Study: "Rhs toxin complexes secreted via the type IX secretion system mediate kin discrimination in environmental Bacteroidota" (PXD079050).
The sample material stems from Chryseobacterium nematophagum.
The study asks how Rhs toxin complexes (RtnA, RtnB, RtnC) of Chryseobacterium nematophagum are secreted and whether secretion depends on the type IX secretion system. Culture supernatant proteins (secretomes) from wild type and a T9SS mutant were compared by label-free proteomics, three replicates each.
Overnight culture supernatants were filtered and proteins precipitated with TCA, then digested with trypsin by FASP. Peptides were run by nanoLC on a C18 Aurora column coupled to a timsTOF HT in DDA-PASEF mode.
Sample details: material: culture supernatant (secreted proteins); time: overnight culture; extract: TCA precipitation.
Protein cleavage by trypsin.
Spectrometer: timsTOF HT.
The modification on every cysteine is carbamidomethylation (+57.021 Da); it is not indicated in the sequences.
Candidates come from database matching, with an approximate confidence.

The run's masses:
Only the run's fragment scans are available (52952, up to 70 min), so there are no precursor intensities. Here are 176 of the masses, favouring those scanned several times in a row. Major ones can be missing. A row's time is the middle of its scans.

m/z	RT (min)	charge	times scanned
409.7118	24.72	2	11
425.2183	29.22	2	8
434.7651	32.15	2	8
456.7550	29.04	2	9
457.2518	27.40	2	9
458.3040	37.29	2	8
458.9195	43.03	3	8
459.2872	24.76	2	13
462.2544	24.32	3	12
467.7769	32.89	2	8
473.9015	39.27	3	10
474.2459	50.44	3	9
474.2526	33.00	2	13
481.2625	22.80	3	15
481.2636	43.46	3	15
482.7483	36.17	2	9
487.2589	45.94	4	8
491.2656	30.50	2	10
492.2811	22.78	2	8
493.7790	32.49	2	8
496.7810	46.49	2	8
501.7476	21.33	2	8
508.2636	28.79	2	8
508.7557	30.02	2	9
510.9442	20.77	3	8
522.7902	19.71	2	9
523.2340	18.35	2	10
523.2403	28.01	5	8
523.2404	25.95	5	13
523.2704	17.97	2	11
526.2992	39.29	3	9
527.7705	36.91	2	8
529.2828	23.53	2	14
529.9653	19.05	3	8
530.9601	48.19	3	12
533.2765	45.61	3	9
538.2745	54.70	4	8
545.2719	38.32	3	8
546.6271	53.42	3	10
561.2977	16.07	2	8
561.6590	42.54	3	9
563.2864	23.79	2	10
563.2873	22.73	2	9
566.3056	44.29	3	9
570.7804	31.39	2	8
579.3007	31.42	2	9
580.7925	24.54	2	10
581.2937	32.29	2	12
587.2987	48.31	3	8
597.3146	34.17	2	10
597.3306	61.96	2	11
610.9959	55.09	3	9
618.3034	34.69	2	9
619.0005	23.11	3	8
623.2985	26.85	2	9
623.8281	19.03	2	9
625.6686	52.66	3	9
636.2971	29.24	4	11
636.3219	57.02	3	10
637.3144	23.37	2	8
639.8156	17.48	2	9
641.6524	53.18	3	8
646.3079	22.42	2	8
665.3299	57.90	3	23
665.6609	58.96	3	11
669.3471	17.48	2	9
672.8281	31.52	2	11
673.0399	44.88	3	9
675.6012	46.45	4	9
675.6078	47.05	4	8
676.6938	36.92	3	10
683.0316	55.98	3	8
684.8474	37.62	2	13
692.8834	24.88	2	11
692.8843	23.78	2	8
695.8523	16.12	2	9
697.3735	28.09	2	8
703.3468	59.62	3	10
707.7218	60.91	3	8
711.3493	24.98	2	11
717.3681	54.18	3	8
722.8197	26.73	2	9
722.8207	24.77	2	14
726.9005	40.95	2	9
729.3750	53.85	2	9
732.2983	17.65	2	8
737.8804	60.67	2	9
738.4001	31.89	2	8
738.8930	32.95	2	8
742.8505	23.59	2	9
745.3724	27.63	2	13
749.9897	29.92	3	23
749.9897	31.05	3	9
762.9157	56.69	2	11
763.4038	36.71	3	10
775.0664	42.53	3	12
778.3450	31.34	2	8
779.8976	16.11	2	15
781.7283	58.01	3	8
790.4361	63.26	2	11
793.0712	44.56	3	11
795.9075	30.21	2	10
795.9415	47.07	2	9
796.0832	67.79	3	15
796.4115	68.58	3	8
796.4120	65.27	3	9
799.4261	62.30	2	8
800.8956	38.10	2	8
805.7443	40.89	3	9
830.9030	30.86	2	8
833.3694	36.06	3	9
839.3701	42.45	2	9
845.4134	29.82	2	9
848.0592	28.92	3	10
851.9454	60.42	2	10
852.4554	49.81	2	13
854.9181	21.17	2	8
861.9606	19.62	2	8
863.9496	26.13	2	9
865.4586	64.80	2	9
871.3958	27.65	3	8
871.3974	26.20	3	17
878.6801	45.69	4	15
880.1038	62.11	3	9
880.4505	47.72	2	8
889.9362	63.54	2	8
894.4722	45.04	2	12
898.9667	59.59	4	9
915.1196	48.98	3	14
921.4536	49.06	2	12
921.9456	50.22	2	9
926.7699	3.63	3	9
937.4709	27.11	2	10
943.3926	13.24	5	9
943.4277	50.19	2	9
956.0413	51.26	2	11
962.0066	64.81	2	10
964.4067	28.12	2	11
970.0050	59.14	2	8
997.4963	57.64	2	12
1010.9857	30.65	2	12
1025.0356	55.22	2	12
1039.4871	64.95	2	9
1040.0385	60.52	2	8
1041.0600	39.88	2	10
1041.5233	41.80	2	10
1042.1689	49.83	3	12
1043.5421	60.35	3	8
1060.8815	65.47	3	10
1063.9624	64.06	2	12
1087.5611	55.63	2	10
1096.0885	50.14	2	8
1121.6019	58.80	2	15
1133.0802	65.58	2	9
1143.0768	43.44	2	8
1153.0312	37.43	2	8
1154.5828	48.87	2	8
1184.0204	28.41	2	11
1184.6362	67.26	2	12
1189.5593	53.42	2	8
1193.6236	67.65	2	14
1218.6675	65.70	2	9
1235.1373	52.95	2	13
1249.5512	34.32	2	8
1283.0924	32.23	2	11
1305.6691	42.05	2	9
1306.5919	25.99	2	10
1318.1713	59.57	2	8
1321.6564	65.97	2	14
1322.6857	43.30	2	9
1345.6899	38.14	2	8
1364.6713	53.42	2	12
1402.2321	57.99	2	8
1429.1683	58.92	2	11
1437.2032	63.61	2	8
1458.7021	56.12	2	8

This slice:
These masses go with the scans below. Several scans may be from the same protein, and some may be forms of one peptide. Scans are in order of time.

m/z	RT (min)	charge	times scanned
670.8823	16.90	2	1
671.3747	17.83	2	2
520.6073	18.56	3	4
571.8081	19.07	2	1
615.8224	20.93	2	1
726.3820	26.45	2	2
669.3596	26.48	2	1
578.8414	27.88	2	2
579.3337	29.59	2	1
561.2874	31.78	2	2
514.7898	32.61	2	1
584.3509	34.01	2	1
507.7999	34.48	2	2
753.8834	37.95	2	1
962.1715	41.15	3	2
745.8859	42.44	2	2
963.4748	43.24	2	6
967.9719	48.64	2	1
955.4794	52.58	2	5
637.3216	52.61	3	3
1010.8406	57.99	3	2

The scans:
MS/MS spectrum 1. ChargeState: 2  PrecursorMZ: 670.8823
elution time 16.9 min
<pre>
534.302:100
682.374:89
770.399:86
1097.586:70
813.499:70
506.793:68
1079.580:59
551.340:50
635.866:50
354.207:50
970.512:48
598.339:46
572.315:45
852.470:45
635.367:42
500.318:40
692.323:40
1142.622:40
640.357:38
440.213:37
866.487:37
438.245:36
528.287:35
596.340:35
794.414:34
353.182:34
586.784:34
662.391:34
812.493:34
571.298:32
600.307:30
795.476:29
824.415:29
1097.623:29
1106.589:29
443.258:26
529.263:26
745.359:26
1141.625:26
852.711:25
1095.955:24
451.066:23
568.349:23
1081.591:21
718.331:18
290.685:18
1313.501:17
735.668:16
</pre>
Likeliest peptide: AKEAELQAKQPK - firm, 99%
Interpreted peaks:
mz,ion
500.318,y4
812.493,y7
506.793,y9²⁺
1141.625,y10
635.367,y11²⁺
529.263,b5
770.399,b7
1097.586,b10
795.476,y7-NH3
824.415,b8-NH3
1079.580,b10-H2O
635.866,y11²⁺ iso1

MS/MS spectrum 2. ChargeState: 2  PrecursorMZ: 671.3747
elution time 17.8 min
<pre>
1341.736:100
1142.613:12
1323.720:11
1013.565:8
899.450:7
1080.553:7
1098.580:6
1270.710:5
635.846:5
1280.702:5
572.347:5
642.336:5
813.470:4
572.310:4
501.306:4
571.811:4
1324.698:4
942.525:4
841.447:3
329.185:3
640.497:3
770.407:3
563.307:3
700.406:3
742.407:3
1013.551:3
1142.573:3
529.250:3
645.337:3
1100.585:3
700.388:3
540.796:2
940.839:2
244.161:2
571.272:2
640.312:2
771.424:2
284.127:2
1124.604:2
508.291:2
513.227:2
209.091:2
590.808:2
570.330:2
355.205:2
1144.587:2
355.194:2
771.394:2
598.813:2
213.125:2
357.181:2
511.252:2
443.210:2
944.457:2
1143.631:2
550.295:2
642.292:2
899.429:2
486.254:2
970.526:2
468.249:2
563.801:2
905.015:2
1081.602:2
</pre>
Compared with scan 1, the neutral mass is about 0.98 Da heavier. Recurring here: that scan's b7. Moved by the same mass, divided by the ion's charge: that scan's b10 to 1098.580, y4 to 501.306, y7 to 813.470, y10 to 1142.613, y11²⁺ to 635.846.
Likeliest peptide: AKEAELQAKQ(deam)PK - good, 85%; or none of these - speculative, 15%
Interpreted peaks:
mz,ion
244.161,y2
501.306,y4
572.347,y5
700.406,y6
813.470,y7
942.525,y8
1013.565,y9
1142.613,y10
571.811,y10²⁺
1270.710,y11
635.846,y11²⁺
329.185,b3
642.336,b6
770.407,b7
841.447,b8
1098.580,b10
1124.604,y10-H2O
511.252,b5-H2O
1080.553,b10-H2O
540.796,b10-H2O²⁺
742.407,a7
1341.736,precursor
572.310,y10²⁺ iso1

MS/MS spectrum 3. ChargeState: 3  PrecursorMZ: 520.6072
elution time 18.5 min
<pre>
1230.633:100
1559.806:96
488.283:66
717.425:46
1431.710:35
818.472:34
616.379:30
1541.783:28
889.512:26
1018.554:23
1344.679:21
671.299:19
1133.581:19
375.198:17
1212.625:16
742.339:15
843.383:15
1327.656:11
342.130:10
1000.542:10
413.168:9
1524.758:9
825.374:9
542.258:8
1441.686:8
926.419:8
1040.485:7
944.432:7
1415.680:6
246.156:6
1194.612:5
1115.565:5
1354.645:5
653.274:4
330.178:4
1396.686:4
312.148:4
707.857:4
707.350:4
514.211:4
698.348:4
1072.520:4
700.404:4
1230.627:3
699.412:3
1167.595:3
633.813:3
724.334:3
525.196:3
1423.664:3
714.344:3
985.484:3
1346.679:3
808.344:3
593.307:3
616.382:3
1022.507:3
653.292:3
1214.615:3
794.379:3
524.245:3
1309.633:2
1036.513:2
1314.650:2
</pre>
Likeliest peptide: KSNPDEATTKIEAR - firm, 99%
Interpreted peaks:
mz,ion
246.156,y2
375.198,y3
488.283,y4
616.379,y5
717.425,y6
818.472,y7
889.512,y8
1018.554,y9
1133.581,y10
1230.633,y11
1344.679,y12
1431.710,y13
330.178,b3
542.258,b5
671.299,b6
742.339,b7
843.383,b8
944.432,b9
1072.520,b10
593.307,b11²⁺
1314.650,b12
699.412,y6-H2O
700.404,y6-NH3
1000.542,y9-H2O
1115.565,y10-H2O
1212.625,y11-H2O
1327.656,y12-NH3
707.350,y13-H2O²⁺
524.245,b5-H2O
653.292,b6-H2O
825.374,b8-H2O
926.419,b9-H2O
1167.595,b11-H2O
714.344,a7
1559.806,precursor
342.130,internal PDE
413.168,internal PDEA
514.211,internal PDEAT
707.857,y13-H2O²⁺ iso1

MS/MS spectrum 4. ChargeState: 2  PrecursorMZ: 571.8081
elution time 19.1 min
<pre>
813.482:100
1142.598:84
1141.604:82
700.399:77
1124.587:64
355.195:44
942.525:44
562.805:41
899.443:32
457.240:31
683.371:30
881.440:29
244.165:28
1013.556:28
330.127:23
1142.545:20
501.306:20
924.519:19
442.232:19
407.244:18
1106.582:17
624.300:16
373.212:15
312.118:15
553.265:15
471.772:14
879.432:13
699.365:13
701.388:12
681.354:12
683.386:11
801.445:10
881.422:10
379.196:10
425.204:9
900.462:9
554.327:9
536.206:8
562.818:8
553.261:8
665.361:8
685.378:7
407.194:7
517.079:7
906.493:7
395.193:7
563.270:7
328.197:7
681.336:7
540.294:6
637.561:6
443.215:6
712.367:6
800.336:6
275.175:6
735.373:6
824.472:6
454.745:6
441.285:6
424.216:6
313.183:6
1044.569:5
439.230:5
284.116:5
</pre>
Against scan 2, this peptide measures about 199.13 Da lighter. Recurring here: that scan's y2, y4, y6, y7, y8 and y9. Shifted by that mass: that scan's b6 to 443.215 (b4 here), b10 to 899.443 (b8 here), y5 to 373.212 (y3 here).
Likeliest peptide: EAELQAKQ(deam)PK - firm, 99%
Interpreted peaks:
mz,ion
244.165,y2
373.212,y3
501.306,y4
700.399,y6
813.482,y7
407.244,y7²⁺
942.525,y8
471.772,y8²⁺
1013.556,y9
330.127,b3
443.215,b4
899.443,b8
355.195,y3-H2O
683.371,y6-NH3
924.519,y8-H2O
312.118,b3-H2O
425.204,b4-H2O
553.261,b5-H2O
624.300,b6-H2O
881.440,b8-H2O
562.805,precursor-H2O²⁺
1142.598,precursor
328.197,internal QAK
441.285,internal LQAK
442.232,internal AELQ
457.240,internal QAKQ(deam)

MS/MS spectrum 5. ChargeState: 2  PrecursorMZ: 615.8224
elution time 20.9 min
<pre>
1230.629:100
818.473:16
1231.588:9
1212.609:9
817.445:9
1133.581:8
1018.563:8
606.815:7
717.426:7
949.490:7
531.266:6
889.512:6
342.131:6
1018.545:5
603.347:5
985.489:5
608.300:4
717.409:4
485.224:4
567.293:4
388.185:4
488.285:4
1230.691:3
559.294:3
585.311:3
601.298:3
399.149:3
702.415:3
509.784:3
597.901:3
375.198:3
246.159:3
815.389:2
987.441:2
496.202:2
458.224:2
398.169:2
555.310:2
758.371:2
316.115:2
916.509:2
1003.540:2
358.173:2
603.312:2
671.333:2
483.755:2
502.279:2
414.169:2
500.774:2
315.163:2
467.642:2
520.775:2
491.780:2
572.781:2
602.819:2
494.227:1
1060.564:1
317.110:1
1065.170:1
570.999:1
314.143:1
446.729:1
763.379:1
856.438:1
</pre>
Relative to scan 3, this peptide measures about 329.17 Da lighter. Shared peaks include that scan's y2, y3, y4, y6, y7, y8, y9 and y10. Moved by the same mass: that scan's b6 to 342.131 (b3 here), b12 to 985.489 (b9 here).
Likeliest peptide: PDEATTKIEAR - firm, 99%
Interpreted peaks:
mz,ion
246.159,y2
375.198,y3
488.285,y4
717.426,y6
818.473,y7
889.512,y8
1018.545,y9
509.784,y9²⁺
1133.581,y10
567.293,y10²⁺
342.131,b3
856.438,b8
985.489,b9
358.173,y3-NH3
500.774,y9-H2O²⁺
496.202,b5-H2O
606.815,precursor-H2O²⁺
1230.629,precursor
316.115,internal DEA

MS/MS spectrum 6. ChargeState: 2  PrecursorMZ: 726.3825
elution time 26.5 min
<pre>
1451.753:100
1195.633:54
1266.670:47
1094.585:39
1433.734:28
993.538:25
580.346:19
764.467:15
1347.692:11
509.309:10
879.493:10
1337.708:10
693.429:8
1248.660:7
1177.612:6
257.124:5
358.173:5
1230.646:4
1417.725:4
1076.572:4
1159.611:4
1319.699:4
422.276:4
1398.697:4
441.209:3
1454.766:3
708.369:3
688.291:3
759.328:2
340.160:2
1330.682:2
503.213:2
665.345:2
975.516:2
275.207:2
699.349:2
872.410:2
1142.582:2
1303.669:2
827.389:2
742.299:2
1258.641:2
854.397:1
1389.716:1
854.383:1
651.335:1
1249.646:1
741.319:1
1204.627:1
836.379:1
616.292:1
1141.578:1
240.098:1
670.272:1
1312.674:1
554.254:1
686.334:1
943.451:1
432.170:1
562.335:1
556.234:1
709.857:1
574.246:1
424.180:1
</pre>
Likeliest peptide: NAATTNDAIASFKK - firm, 99%
Interpreted peaks:
mz,ion
275.207,y2
422.276,y3
509.309,y4
580.346,y5
693.429,y6
764.467,y7
879.493,y8
993.538,y9
1094.585,y10
1195.633,y11
1266.670,y12
1337.708,y13
257.124,b3
358.173,b4
688.291,b7
759.328,b8
872.410,b9
943.451,b10
562.335,y5-H2O
1076.572,y10-H2O
1177.612,y11-H2O
1248.660,y12-H2O
1249.646,y12-NH3
1319.699,y13-H2O
240.098,b3-NH3
340.160,b4-H2O
441.209,b5-H2O
556.234,b6-NH3
741.319,b8-H2O
742.299,b8-NH3
854.397,b9-H2O
1451.753,precursor
432.170,internal TTND

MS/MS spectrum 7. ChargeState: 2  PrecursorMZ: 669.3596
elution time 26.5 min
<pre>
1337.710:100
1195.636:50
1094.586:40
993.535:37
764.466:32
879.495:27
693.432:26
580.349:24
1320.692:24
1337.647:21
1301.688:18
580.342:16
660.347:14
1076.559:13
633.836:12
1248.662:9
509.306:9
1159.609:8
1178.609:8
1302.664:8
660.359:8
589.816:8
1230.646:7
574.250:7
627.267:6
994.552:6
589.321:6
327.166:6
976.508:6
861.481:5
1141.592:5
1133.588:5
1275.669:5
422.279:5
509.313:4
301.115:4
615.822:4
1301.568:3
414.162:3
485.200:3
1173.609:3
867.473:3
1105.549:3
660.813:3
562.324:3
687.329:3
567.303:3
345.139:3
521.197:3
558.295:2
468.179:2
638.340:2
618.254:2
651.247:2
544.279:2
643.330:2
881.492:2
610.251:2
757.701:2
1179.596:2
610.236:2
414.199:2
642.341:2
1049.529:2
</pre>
Against scan 6, the neutral mass is about 114.05 Da lighter. Shared peaks include scan 6's y4, y5, y6, y7, y8, y9, y10 and y11. Shifted by that mass: scan 6's b7 to 574.250 (b6 here).
Likeliest peptide: AATTNDAIASFKK - firm, 99%
Interpreted peaks:
mz,ion
422.279,y3
509.306,y4
580.342,y5
693.432,y6
764.466,y7
879.495,y8
993.535,y9
1094.586,y10
1195.636,y11
633.836,y12²⁺
574.250,b6
861.481,y8-H2O
976.508,y9-NH3
1076.559,y10-H2O
1178.609,y11-NH3
589.321,y11-H2O²⁺
589.816,y11-NH3²⁺
1248.662,y12-H2O
327.166,b4-H2O
627.267,b7-H2O
1173.609,b12-H2O
660.347,precursor-H2O²⁺
1337.710,precursor
301.115,internal NDA
414.199,internal NDAI

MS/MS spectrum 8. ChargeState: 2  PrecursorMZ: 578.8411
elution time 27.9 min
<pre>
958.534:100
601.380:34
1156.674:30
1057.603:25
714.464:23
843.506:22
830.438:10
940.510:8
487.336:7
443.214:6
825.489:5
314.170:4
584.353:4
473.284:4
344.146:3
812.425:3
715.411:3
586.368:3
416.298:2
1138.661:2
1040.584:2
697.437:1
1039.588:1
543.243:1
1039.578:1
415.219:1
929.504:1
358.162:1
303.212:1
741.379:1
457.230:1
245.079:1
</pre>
Likeliest peptide: VVDEINALRK - firm, 99%
Interpreted peaks:
mz,ion
303.212,y2
416.298,y3
487.336,y4
601.380,y5
714.464,y6
843.506,y7
958.534,y8
1057.603,y9
314.170,b3
443.214,b4
741.379,b7
584.353,y5-NH3
697.437,y6-NH3
825.489,y7-H2O
1039.588,y9-H2O
1040.584,y9-NH3
415.219,a4
1156.674,precursor
245.079,internal DE
344.146,internal VDE
358.162,internal DEI
457.230,internal VDEI

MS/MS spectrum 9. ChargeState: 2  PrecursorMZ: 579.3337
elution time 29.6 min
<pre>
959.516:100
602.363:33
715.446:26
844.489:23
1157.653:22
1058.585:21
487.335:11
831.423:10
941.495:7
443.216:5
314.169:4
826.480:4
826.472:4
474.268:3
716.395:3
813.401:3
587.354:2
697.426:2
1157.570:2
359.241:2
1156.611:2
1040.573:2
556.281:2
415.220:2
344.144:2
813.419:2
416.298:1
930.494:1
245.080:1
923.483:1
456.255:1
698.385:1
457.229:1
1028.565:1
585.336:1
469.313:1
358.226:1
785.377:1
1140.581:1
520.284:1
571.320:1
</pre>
Relative to scan 8, this peptide measures about 0.99 Da heavier. The peaks in common include scan 8's b3, b4, y3 and y4. Shifted by that mass: scan 8's y5 to 602.363, y6 to 715.446, y7 to 844.489, y8 to 959.516, y9 to 1058.585.
Likeliest peptide: VVDEIN(deam)ALRK - firm, 99%
Interpreted peaks:
mz,ion
416.298,y3
487.335,y4
602.363,y5
715.446,y6
358.226,y6²⁺
844.489,y7
959.516,y8
1058.585,y9
314.169,b3
443.216,b4
585.336,y5-NH3
826.480,y7-H2O
1040.573,y9-H2O
415.220,a4
1157.653,precursor
344.144,internal VDE
456.255,internal N(deam)ALR
457.229,internal VDEI

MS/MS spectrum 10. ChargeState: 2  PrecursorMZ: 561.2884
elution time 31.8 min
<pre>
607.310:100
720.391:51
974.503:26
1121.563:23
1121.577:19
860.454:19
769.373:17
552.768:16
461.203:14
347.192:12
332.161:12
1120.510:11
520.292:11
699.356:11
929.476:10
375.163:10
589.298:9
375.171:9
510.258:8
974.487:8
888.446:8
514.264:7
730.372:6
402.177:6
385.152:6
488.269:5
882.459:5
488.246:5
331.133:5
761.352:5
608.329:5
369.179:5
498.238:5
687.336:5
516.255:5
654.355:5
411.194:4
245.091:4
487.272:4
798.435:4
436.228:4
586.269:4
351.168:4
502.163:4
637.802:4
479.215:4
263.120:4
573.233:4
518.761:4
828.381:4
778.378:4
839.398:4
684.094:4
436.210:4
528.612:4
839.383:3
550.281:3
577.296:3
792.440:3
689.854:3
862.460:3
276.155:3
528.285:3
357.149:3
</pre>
Likeliest peptide: FNS(-h2o)ALPYAEK - good, 85%; or none of these - speculative, 15%
Interpreted peaks:
mz,ion
276.155,y2
347.192,y3
510.258,y4
607.310,y5
720.391,y6
860.454,y8
974.487,y9
402.177,b4
589.298,y5-H2O
245.091,b2-NH3
385.152,b4-NH3
498.238,b5-NH3
552.768,precursor-NH3²⁺
1121.563,precursor
332.161,internal PYA
461.203,internal PYAE

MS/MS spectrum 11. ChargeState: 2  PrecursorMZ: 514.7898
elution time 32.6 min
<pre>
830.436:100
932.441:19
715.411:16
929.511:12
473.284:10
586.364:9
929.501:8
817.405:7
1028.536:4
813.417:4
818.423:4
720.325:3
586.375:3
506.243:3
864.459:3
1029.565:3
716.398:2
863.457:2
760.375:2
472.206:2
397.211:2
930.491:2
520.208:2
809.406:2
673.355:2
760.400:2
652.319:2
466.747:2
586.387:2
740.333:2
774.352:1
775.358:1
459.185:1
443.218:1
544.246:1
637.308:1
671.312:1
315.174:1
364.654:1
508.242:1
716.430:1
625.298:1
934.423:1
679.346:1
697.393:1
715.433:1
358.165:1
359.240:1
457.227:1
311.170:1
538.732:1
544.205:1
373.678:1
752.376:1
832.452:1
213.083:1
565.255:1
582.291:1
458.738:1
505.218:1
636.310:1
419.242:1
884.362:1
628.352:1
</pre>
Relative to scan 8, this peptide measures about 128.10 Da lighter. Shared peaks include that scan's b4. Moved by the same mass: that scan's y4 to 359.240 (y3 here), y5 to 473.284 (y4 here), y6 to 586.364 (y5 here), y7 to 715.411 (y6 here), y8 to 830.436 (y7 here).
Likeliest peptide: VVDEINALR - firm, 99%
Interpreted peaks:
mz,ion
359.240,y3
473.284,y4
586.364,y5
715.411,y6
830.436,y7
929.501,y8
443.218,b4
697.393,y6-H2O
813.417,y7-NH3
652.319,b6-H2O
457.227,internal VDEI
472.206,internal DEIN

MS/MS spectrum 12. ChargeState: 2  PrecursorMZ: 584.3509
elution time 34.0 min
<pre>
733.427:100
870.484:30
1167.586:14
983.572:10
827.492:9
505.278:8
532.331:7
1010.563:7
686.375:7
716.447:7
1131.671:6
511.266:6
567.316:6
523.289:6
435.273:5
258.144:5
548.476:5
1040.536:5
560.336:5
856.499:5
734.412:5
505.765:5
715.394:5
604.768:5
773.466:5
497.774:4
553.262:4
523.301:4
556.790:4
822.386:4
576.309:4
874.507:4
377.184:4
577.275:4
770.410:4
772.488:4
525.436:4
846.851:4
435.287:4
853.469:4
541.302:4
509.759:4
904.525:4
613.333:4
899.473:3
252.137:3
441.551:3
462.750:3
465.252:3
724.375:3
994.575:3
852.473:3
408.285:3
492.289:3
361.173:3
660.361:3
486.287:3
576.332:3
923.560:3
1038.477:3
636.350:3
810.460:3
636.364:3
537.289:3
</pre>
Likeliest peptide: AIIHPIAGTFK - firm, 99%
Interpreted peaks:
mz,ion
523.289,y5
733.427,y7
870.484,y8
983.572,y9
492.289,y9²⁺
435.273,b4
532.331,b5
716.447,b7
773.466,b8
505.278,y5-H2O
852.473,y8-H2O
856.499,b9-H2O
377.184,internal AGTF

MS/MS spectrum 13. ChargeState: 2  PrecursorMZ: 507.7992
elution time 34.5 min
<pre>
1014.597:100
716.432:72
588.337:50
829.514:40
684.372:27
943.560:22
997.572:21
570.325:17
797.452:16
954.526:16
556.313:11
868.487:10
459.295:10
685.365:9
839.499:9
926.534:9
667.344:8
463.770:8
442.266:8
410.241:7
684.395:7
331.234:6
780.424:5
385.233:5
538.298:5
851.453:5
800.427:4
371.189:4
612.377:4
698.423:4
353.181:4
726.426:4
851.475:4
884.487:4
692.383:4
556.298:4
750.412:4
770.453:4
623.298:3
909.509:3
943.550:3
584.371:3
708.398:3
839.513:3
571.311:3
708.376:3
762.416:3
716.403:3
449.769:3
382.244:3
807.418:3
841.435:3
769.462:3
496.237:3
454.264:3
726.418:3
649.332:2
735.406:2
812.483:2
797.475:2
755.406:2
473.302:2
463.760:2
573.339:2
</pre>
Likeliest peptide: ANLKEQLAK - firm, 99%
Interpreted peaks:
mz,ion
331.234,y3
459.295,y4
588.337,y5
716.432,y6
829.514,y7
943.560,y8
556.313,b5
684.372,b6
797.452,b7
868.487,b8
442.266,y4-NH3
570.325,y5-H2O
571.311,y5-NH3
698.423,y6-H2O
812.483,y7-NH3
926.534,y8-NH3
463.770,y8-NH3²⁺
410.241,b4-NH3
538.298,b5-H2O
667.344,b6-NH3
780.424,b7-NH3
851.453,b8-NH3
769.462,a7
1014.597,precursor

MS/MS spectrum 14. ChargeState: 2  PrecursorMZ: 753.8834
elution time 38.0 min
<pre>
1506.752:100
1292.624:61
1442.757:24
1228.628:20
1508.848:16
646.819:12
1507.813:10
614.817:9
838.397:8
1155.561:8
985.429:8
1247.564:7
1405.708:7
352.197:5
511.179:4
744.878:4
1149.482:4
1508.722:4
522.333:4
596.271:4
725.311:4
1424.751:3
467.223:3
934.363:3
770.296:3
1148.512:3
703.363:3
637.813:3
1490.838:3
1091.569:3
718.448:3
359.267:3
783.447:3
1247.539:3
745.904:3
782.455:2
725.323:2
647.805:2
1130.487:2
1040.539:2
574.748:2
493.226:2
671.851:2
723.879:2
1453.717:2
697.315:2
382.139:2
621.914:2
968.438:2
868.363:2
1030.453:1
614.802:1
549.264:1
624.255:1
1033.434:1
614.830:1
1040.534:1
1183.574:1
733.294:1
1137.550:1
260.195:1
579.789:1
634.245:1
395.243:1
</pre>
Likeliest peptide: TLHDEELM(ox)YVLK - firm, 99%
Interpreted peaks:
mz,ion
260.195,y2
359.267,y3
522.333,y4
782.455,y6
1040.534,y8
1155.561,y9
1292.624,y10
646.819,y10²⁺
1405.708,y11
703.363,y11²⁺
352.197,b3
467.223,b4
596.271,b5
725.311,b6
838.397,b7
985.429,b8
493.226,b8²⁺
1148.512,b9
574.748,b9²⁺
1247.564,b10
718.448,y6-CH4SO
1091.569,y9-CH4SO
1137.550,y9-H2O
1228.628,y10-CH4SO
614.817,y10-CH4SO²⁺
637.813,y10-H2O²⁺
1130.487,b9-H2O
1183.574,b10-CH4SO
697.315,a6
744.878,precursor-H2O²⁺
1506.752,precursor
382.139,internal HDE
511.179,internal HDEE

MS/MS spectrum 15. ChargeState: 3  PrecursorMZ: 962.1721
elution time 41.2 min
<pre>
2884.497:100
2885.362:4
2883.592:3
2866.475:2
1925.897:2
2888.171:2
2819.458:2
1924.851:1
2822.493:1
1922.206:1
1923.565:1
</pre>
Likeliest peptide: KAIELKPDM(ox)ANAHQNLVYTIIGDDAK - tentative, 60%; or none of these - tentative, 40%
Interpreted peaks:
mz,ion
2884.497,precursor

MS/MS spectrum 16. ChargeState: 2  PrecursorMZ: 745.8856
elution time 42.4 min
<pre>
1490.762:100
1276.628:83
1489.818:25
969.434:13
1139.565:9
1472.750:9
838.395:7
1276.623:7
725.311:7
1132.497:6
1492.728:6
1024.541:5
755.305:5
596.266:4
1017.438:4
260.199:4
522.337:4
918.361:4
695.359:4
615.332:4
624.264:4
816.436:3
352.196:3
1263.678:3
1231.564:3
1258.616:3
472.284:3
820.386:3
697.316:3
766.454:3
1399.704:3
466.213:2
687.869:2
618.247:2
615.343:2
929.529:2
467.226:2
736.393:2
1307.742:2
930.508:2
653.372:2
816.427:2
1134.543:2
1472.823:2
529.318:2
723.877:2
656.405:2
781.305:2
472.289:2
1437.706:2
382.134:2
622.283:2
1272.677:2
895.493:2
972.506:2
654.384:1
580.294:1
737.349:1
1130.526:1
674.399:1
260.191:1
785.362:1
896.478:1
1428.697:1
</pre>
Relative to scan 14, the neutral mass is about 16.00 Da lighter. The peaks in common include scan 14's b3, b4, b5, b6, b7 and y2. Shifted by that mass: that scan's b8 to 969.434, b9 to 1132.497, b10 to 1231.564, y6 to 766.454, y8 to 1024.541.
Likeliest peptide: TLHDEELMYVLK - firm, 99%
Interpreted peaks:
mz,ion
260.199,y2
653.372,y5
766.454,y6
895.493,y7
1024.541,y8
1139.565,y9
1276.623,y10
695.359,y11²⁺
352.196,b3
467.226,b4
596.266,b5
725.311,b6
838.395,b7
969.434,b8
1132.497,b9
1231.564,b10
1258.616,y10-H2O
820.386,b7-H2O
697.316,a6
1490.762,precursor
382.134,internal HDE

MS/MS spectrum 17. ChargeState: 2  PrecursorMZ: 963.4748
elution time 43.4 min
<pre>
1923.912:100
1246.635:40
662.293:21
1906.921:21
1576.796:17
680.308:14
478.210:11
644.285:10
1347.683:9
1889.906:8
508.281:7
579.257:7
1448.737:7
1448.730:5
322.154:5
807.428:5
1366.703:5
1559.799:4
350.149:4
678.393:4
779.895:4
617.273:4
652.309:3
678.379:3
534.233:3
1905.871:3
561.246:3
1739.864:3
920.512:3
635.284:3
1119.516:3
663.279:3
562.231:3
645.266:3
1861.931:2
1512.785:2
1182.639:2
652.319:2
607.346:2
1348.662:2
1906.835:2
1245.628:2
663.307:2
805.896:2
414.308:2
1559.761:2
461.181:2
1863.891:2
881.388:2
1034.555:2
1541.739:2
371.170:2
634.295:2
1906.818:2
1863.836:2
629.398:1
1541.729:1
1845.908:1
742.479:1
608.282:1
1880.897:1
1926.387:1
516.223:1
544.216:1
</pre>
Likeliest peptide: WYQTTPDNLEAVM(ox)TLK - firm, 99%
Interpreted peaks:
mz,ion
508.281,y4
607.346,y5
678.379,y6
807.428,y7
920.512,y8
1034.555,y9
1246.635,y11
1347.683,y12
1448.730,y13
1576.796,y14
1739.864,y15
350.149,b2
478.210,b3
579.257,b4
680.308,b5
1119.516,b9
1182.639,y11-CH4SO
1512.785,y14-CH4SO
1559.761,y14-NH3
779.895,y14-H2O²⁺
461.181,b3-NH3
561.246,b4-H2O
562.231,b4-NH3
662.293,b5-H2O
663.279,b5-NH3
322.154,a2
652.309,a5

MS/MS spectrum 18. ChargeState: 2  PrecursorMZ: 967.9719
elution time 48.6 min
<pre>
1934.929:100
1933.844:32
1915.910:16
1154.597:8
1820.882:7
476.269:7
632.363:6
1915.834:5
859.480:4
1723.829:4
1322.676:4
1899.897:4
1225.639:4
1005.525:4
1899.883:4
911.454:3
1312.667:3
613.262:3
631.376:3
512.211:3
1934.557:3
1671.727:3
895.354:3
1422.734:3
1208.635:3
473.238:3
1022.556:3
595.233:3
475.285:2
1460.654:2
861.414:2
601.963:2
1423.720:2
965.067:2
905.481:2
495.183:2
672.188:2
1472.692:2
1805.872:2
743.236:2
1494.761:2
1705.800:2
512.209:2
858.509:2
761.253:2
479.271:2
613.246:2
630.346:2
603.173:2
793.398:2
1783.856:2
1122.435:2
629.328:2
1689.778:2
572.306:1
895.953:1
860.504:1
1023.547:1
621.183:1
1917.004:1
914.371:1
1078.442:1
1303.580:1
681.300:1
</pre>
Likeliest peptide: NPNDATNWYNLGVLQ(deam)SK - good, 85%; or none of these - speculative, 15%
Interpreted peaks:
mz,ion
476.269,y4
632.363,y6
859.480,y8
1022.556,y9
1208.635,y10
1322.676,y11
1423.720,y12
1494.761,y13
1723.829,y15
1820.882,y16
512.211,b5
613.262,b6
1303.580,b11
1005.525,y9-NH3
495.183,b5-NH3
1934.929,precursor

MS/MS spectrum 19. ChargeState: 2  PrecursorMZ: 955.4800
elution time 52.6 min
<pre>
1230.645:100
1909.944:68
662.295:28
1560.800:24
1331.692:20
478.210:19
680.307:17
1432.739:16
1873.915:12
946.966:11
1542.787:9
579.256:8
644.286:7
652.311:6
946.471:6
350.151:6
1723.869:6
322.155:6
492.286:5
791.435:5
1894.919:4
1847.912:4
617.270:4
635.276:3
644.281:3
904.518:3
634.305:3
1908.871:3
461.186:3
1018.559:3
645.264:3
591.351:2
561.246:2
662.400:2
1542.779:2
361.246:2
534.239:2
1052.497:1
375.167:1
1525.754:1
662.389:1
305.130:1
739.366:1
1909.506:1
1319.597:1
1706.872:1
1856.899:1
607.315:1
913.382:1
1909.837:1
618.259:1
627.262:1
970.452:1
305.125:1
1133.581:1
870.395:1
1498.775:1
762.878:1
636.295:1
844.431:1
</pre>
Compared with scan 17, this peptide measures about 15.99 Da lighter. Recurring here: scan 17's b2, b3, b4 and b5. Shifted by that mass: scan 17's y4 to 492.286, y5 to 591.351, y6 to 662.389, y7 to 791.435, y8 to 904.518.
Likeliest peptide: WYQTTPDNLEAVMTLK - firm, 99%
Interpreted peaks:
mz,ion
361.246,y3
492.286,y4
591.351,y5
662.389,y6
791.435,y7
904.518,y8
1018.559,y9
1133.581,y10
1230.645,y11
1331.692,y12
1432.739,y13
1560.800,y14
1723.869,y15
350.151,b2
478.210,b3
579.256,b4
680.307,b5
1319.597,b11
607.315,y11-NH3²⁺
1542.779,y14-H2O
461.186,b3-NH3
561.246,b4-H2O
662.295,b5-H2O
322.155,a2
652.311,a5
946.471,precursor-H2O²⁺
946.966,precursor-NH3²⁺
1909.944,precursor

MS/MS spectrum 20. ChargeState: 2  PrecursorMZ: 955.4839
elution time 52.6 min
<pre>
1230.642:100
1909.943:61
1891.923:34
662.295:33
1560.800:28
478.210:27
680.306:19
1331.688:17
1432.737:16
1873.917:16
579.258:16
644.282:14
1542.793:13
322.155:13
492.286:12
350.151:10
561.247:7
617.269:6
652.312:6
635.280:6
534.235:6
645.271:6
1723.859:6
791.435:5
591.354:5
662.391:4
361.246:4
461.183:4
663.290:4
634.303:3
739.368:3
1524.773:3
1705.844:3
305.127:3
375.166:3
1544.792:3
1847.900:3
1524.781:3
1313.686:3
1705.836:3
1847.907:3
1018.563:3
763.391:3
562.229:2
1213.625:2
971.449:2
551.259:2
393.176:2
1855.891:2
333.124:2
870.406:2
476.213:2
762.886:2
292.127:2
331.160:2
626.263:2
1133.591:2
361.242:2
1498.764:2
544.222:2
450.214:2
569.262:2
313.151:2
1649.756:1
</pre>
Same precursor as scan 19 and at about the same time. Shared peaks include scan 19's y7, y9, y10, y11, y12, y13, y14 and y15.
Likeliest peptide: WYQTTPDNLEAVMTLK - firm, 99%
Interpreted peaks:
mz,ion
361.246,y3
492.286,y4
591.354,y5
662.391,y6
791.435,y7
1018.563,y9
1133.591,y10
1230.642,y11
1331.688,y12
1432.737,y13
1560.800,y14
1723.859,y15
350.151,b2
478.210,b3
579.258,b4
680.306,b5
1213.625,y11-NH3
1313.686,y12-H2O
1542.793,y14-H2O
1705.844,y15-H2O
461.183,b3-NH3
561.247,b4-H2O
562.229,b4-NH3
662.295,b5-H2O
322.155,a2
450.214,a3
551.259,a4
652.312,a5
1909.943,precursor
313.151,internal QTT-H2O
331.160,internal QTT
375.166,internal YQT-H2O
393.176,internal YQT
569.262,internal PDNLE

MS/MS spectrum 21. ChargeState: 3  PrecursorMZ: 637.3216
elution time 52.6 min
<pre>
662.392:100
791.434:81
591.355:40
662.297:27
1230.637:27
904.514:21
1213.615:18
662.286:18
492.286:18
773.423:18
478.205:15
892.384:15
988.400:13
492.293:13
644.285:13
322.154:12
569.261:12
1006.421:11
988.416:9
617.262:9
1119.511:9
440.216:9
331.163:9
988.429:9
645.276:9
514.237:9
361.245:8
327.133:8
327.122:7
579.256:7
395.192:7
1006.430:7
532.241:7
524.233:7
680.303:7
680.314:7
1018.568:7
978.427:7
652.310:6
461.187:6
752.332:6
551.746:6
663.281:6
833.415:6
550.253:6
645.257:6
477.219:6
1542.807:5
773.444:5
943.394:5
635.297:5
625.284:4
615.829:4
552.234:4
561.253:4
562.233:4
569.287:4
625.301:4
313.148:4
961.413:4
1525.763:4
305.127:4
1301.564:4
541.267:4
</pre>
The same neutral mass as scan 19, at another charge and at about the same time. Shared peaks include scan 19's y3, y4, y5, y6, y7, y8, y9 and y11.
Likeliest peptide: WYQTTPDNLEAVMTLK - firm, 99%
Interpreted peaks:
mz,ion
361.245,y3
492.286,y4
591.355,y5
662.392,y6
791.434,y7
904.514,y8
1018.568,y9
1230.637,y11
615.829,y11²⁺
478.205,b3
579.256,b4
680.303,b5
892.384,b7
1006.430,b8
1119.511,b9
773.423,y7-H2O
1213.615,y11-NH3
461.187,b3-NH3
561.253,b4-H2O
562.233,b4-NH3
662.297,b5-H2O
663.281,b5-NH3
988.416,b8-H2O
322.154,a2
652.310,a5
978.427,a8
313.148,internal QTT-H2O
327.133,internal PDN
331.163,internal QTT
440.216,internal PDNL

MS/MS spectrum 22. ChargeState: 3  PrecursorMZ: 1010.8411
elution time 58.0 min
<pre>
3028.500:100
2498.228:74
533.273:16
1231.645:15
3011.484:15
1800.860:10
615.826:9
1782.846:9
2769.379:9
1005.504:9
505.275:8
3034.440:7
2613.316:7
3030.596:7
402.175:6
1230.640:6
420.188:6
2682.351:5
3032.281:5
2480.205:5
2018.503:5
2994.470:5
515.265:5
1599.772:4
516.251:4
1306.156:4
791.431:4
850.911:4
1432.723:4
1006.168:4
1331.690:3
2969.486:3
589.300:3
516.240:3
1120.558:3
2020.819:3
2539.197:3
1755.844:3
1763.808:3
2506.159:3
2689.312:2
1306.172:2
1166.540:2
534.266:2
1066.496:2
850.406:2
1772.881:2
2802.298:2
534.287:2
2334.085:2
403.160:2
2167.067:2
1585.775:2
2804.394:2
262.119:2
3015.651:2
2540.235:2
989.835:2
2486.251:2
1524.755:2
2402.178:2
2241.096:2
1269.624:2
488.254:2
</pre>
Against scan 20, this peptide measures about 1120.55 Da heavier. Shared peaks include scan 20's y7, y11, y12 and y13. Moved by the same mass: scan 20's b5 to 1800.860 (b15 here).
Likeliest peptide: FNSALPYAEKWYQTTPDNLEAVMTLK - good, 90%
Interpreted peaks:
mz,ion
791.431,y7
1230.640,y11
615.826,y11²⁺
1331.690,y12
1432.723,y13
2167.067,y18
2498.228,y21
1306.156,y22²⁺
2682.351,y23
2769.379,y24
262.119,b2
420.188,b4
533.273,b5
850.406,b14²⁺
1800.860,b15
2539.197,b22
2480.205,y21-H2O
402.175,b4-H2O
403.160,b4-NH3
515.265,b5-H2O
516.240,b5-NH3
1782.846,b15-H2O
505.275,a5
589.300,internal PYAEK
850.911,b14²⁺ iso1

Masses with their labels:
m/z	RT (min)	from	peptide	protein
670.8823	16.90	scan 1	AKEAELQAKQPK	Uncharacterized protein (A0A3M7L8K2)
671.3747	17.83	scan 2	AKEAELQAKQ(deam)PK	Uncharacterized protein (A0A3M7L8K2)
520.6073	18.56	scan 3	KSNPDEATTKIEAR	Uncharacterized protein (A0A3M7L8K2)
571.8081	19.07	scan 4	EAELQAKQ(deam)PK	Uncharacterized protein (A0A3M7L8K2)
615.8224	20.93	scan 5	PDEATTKIEAR	Uncharacterized protein (A0A3M7L8K2)
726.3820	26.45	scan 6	NAATTNDAIASFKK	Uncharacterized protein (A0A3M7L8K2)
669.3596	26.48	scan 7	AATTNDAIASFKK	Uncharacterized protein (A0A3M7L8K2)
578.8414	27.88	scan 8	VVDEINALRK	Uncharacterized protein (A0A3M7L8K2)
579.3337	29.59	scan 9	VVDEIN(deam)ALRK	Uncharacterized protein (A0A3M7L8K2)
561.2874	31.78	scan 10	FNS(-h2o)ALPYAEK	Uncharacterized protein (A0A3M7L8K2)
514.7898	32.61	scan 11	VVDEINALR	Uncharacterized protein (A0A3M7L8K2)
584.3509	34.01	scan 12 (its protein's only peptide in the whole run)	AIIHPIAGTFK	Anthranilate synthase component 1 (A0A3M7TGU4) (rests on one peptide)
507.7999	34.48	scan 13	ANLKEQLAK	Uncharacterized protein (A0A3M7L8K2)
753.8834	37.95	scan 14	TLHDEELM(ox)YVLK	pepE
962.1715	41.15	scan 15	KAIELKPDM(ox)ANAHQNLVYTIIGDDAK (uncertain)	Uncharacterized protein (A0A3M7L8K2), if the peptide is right
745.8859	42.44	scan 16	TLHDEELMYVLK	pepE
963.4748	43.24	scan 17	WYQTTPDNLEAVM(ox)TLK	Uncharacterized protein (A0A3M7L8K2)
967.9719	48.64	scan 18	NPNDATNWYNLGVLQ(deam)SK	Uncharacterized protein (A0A3M7L8K2)
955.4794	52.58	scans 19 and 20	WYQTTPDNLEAVMTLK	Uncharacterized protein (A0A3M7L8K2)
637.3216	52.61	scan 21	WYQTTPDNLEAVMTLK	Uncharacterized protein (A0A3M7L8K2)
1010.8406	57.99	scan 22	FNSALPYAEKWYQTTPDNLEAVMTLK	Uncharacterized protein (A0A3M7L8K2)

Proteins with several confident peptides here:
- Scans 1, 2, 3, 4, 5, 6, 7, 8, 9, 10, 11, 13, 17, 18, 19, 20, 21 and 22: 13 peptides of Uncharacterized protein (D1632_11715, A0A3M7L8K2). These scans cover residues 199-238, 264-286, 290-315 and 332-343 of its 343 residues. Scan 15 may belong here too.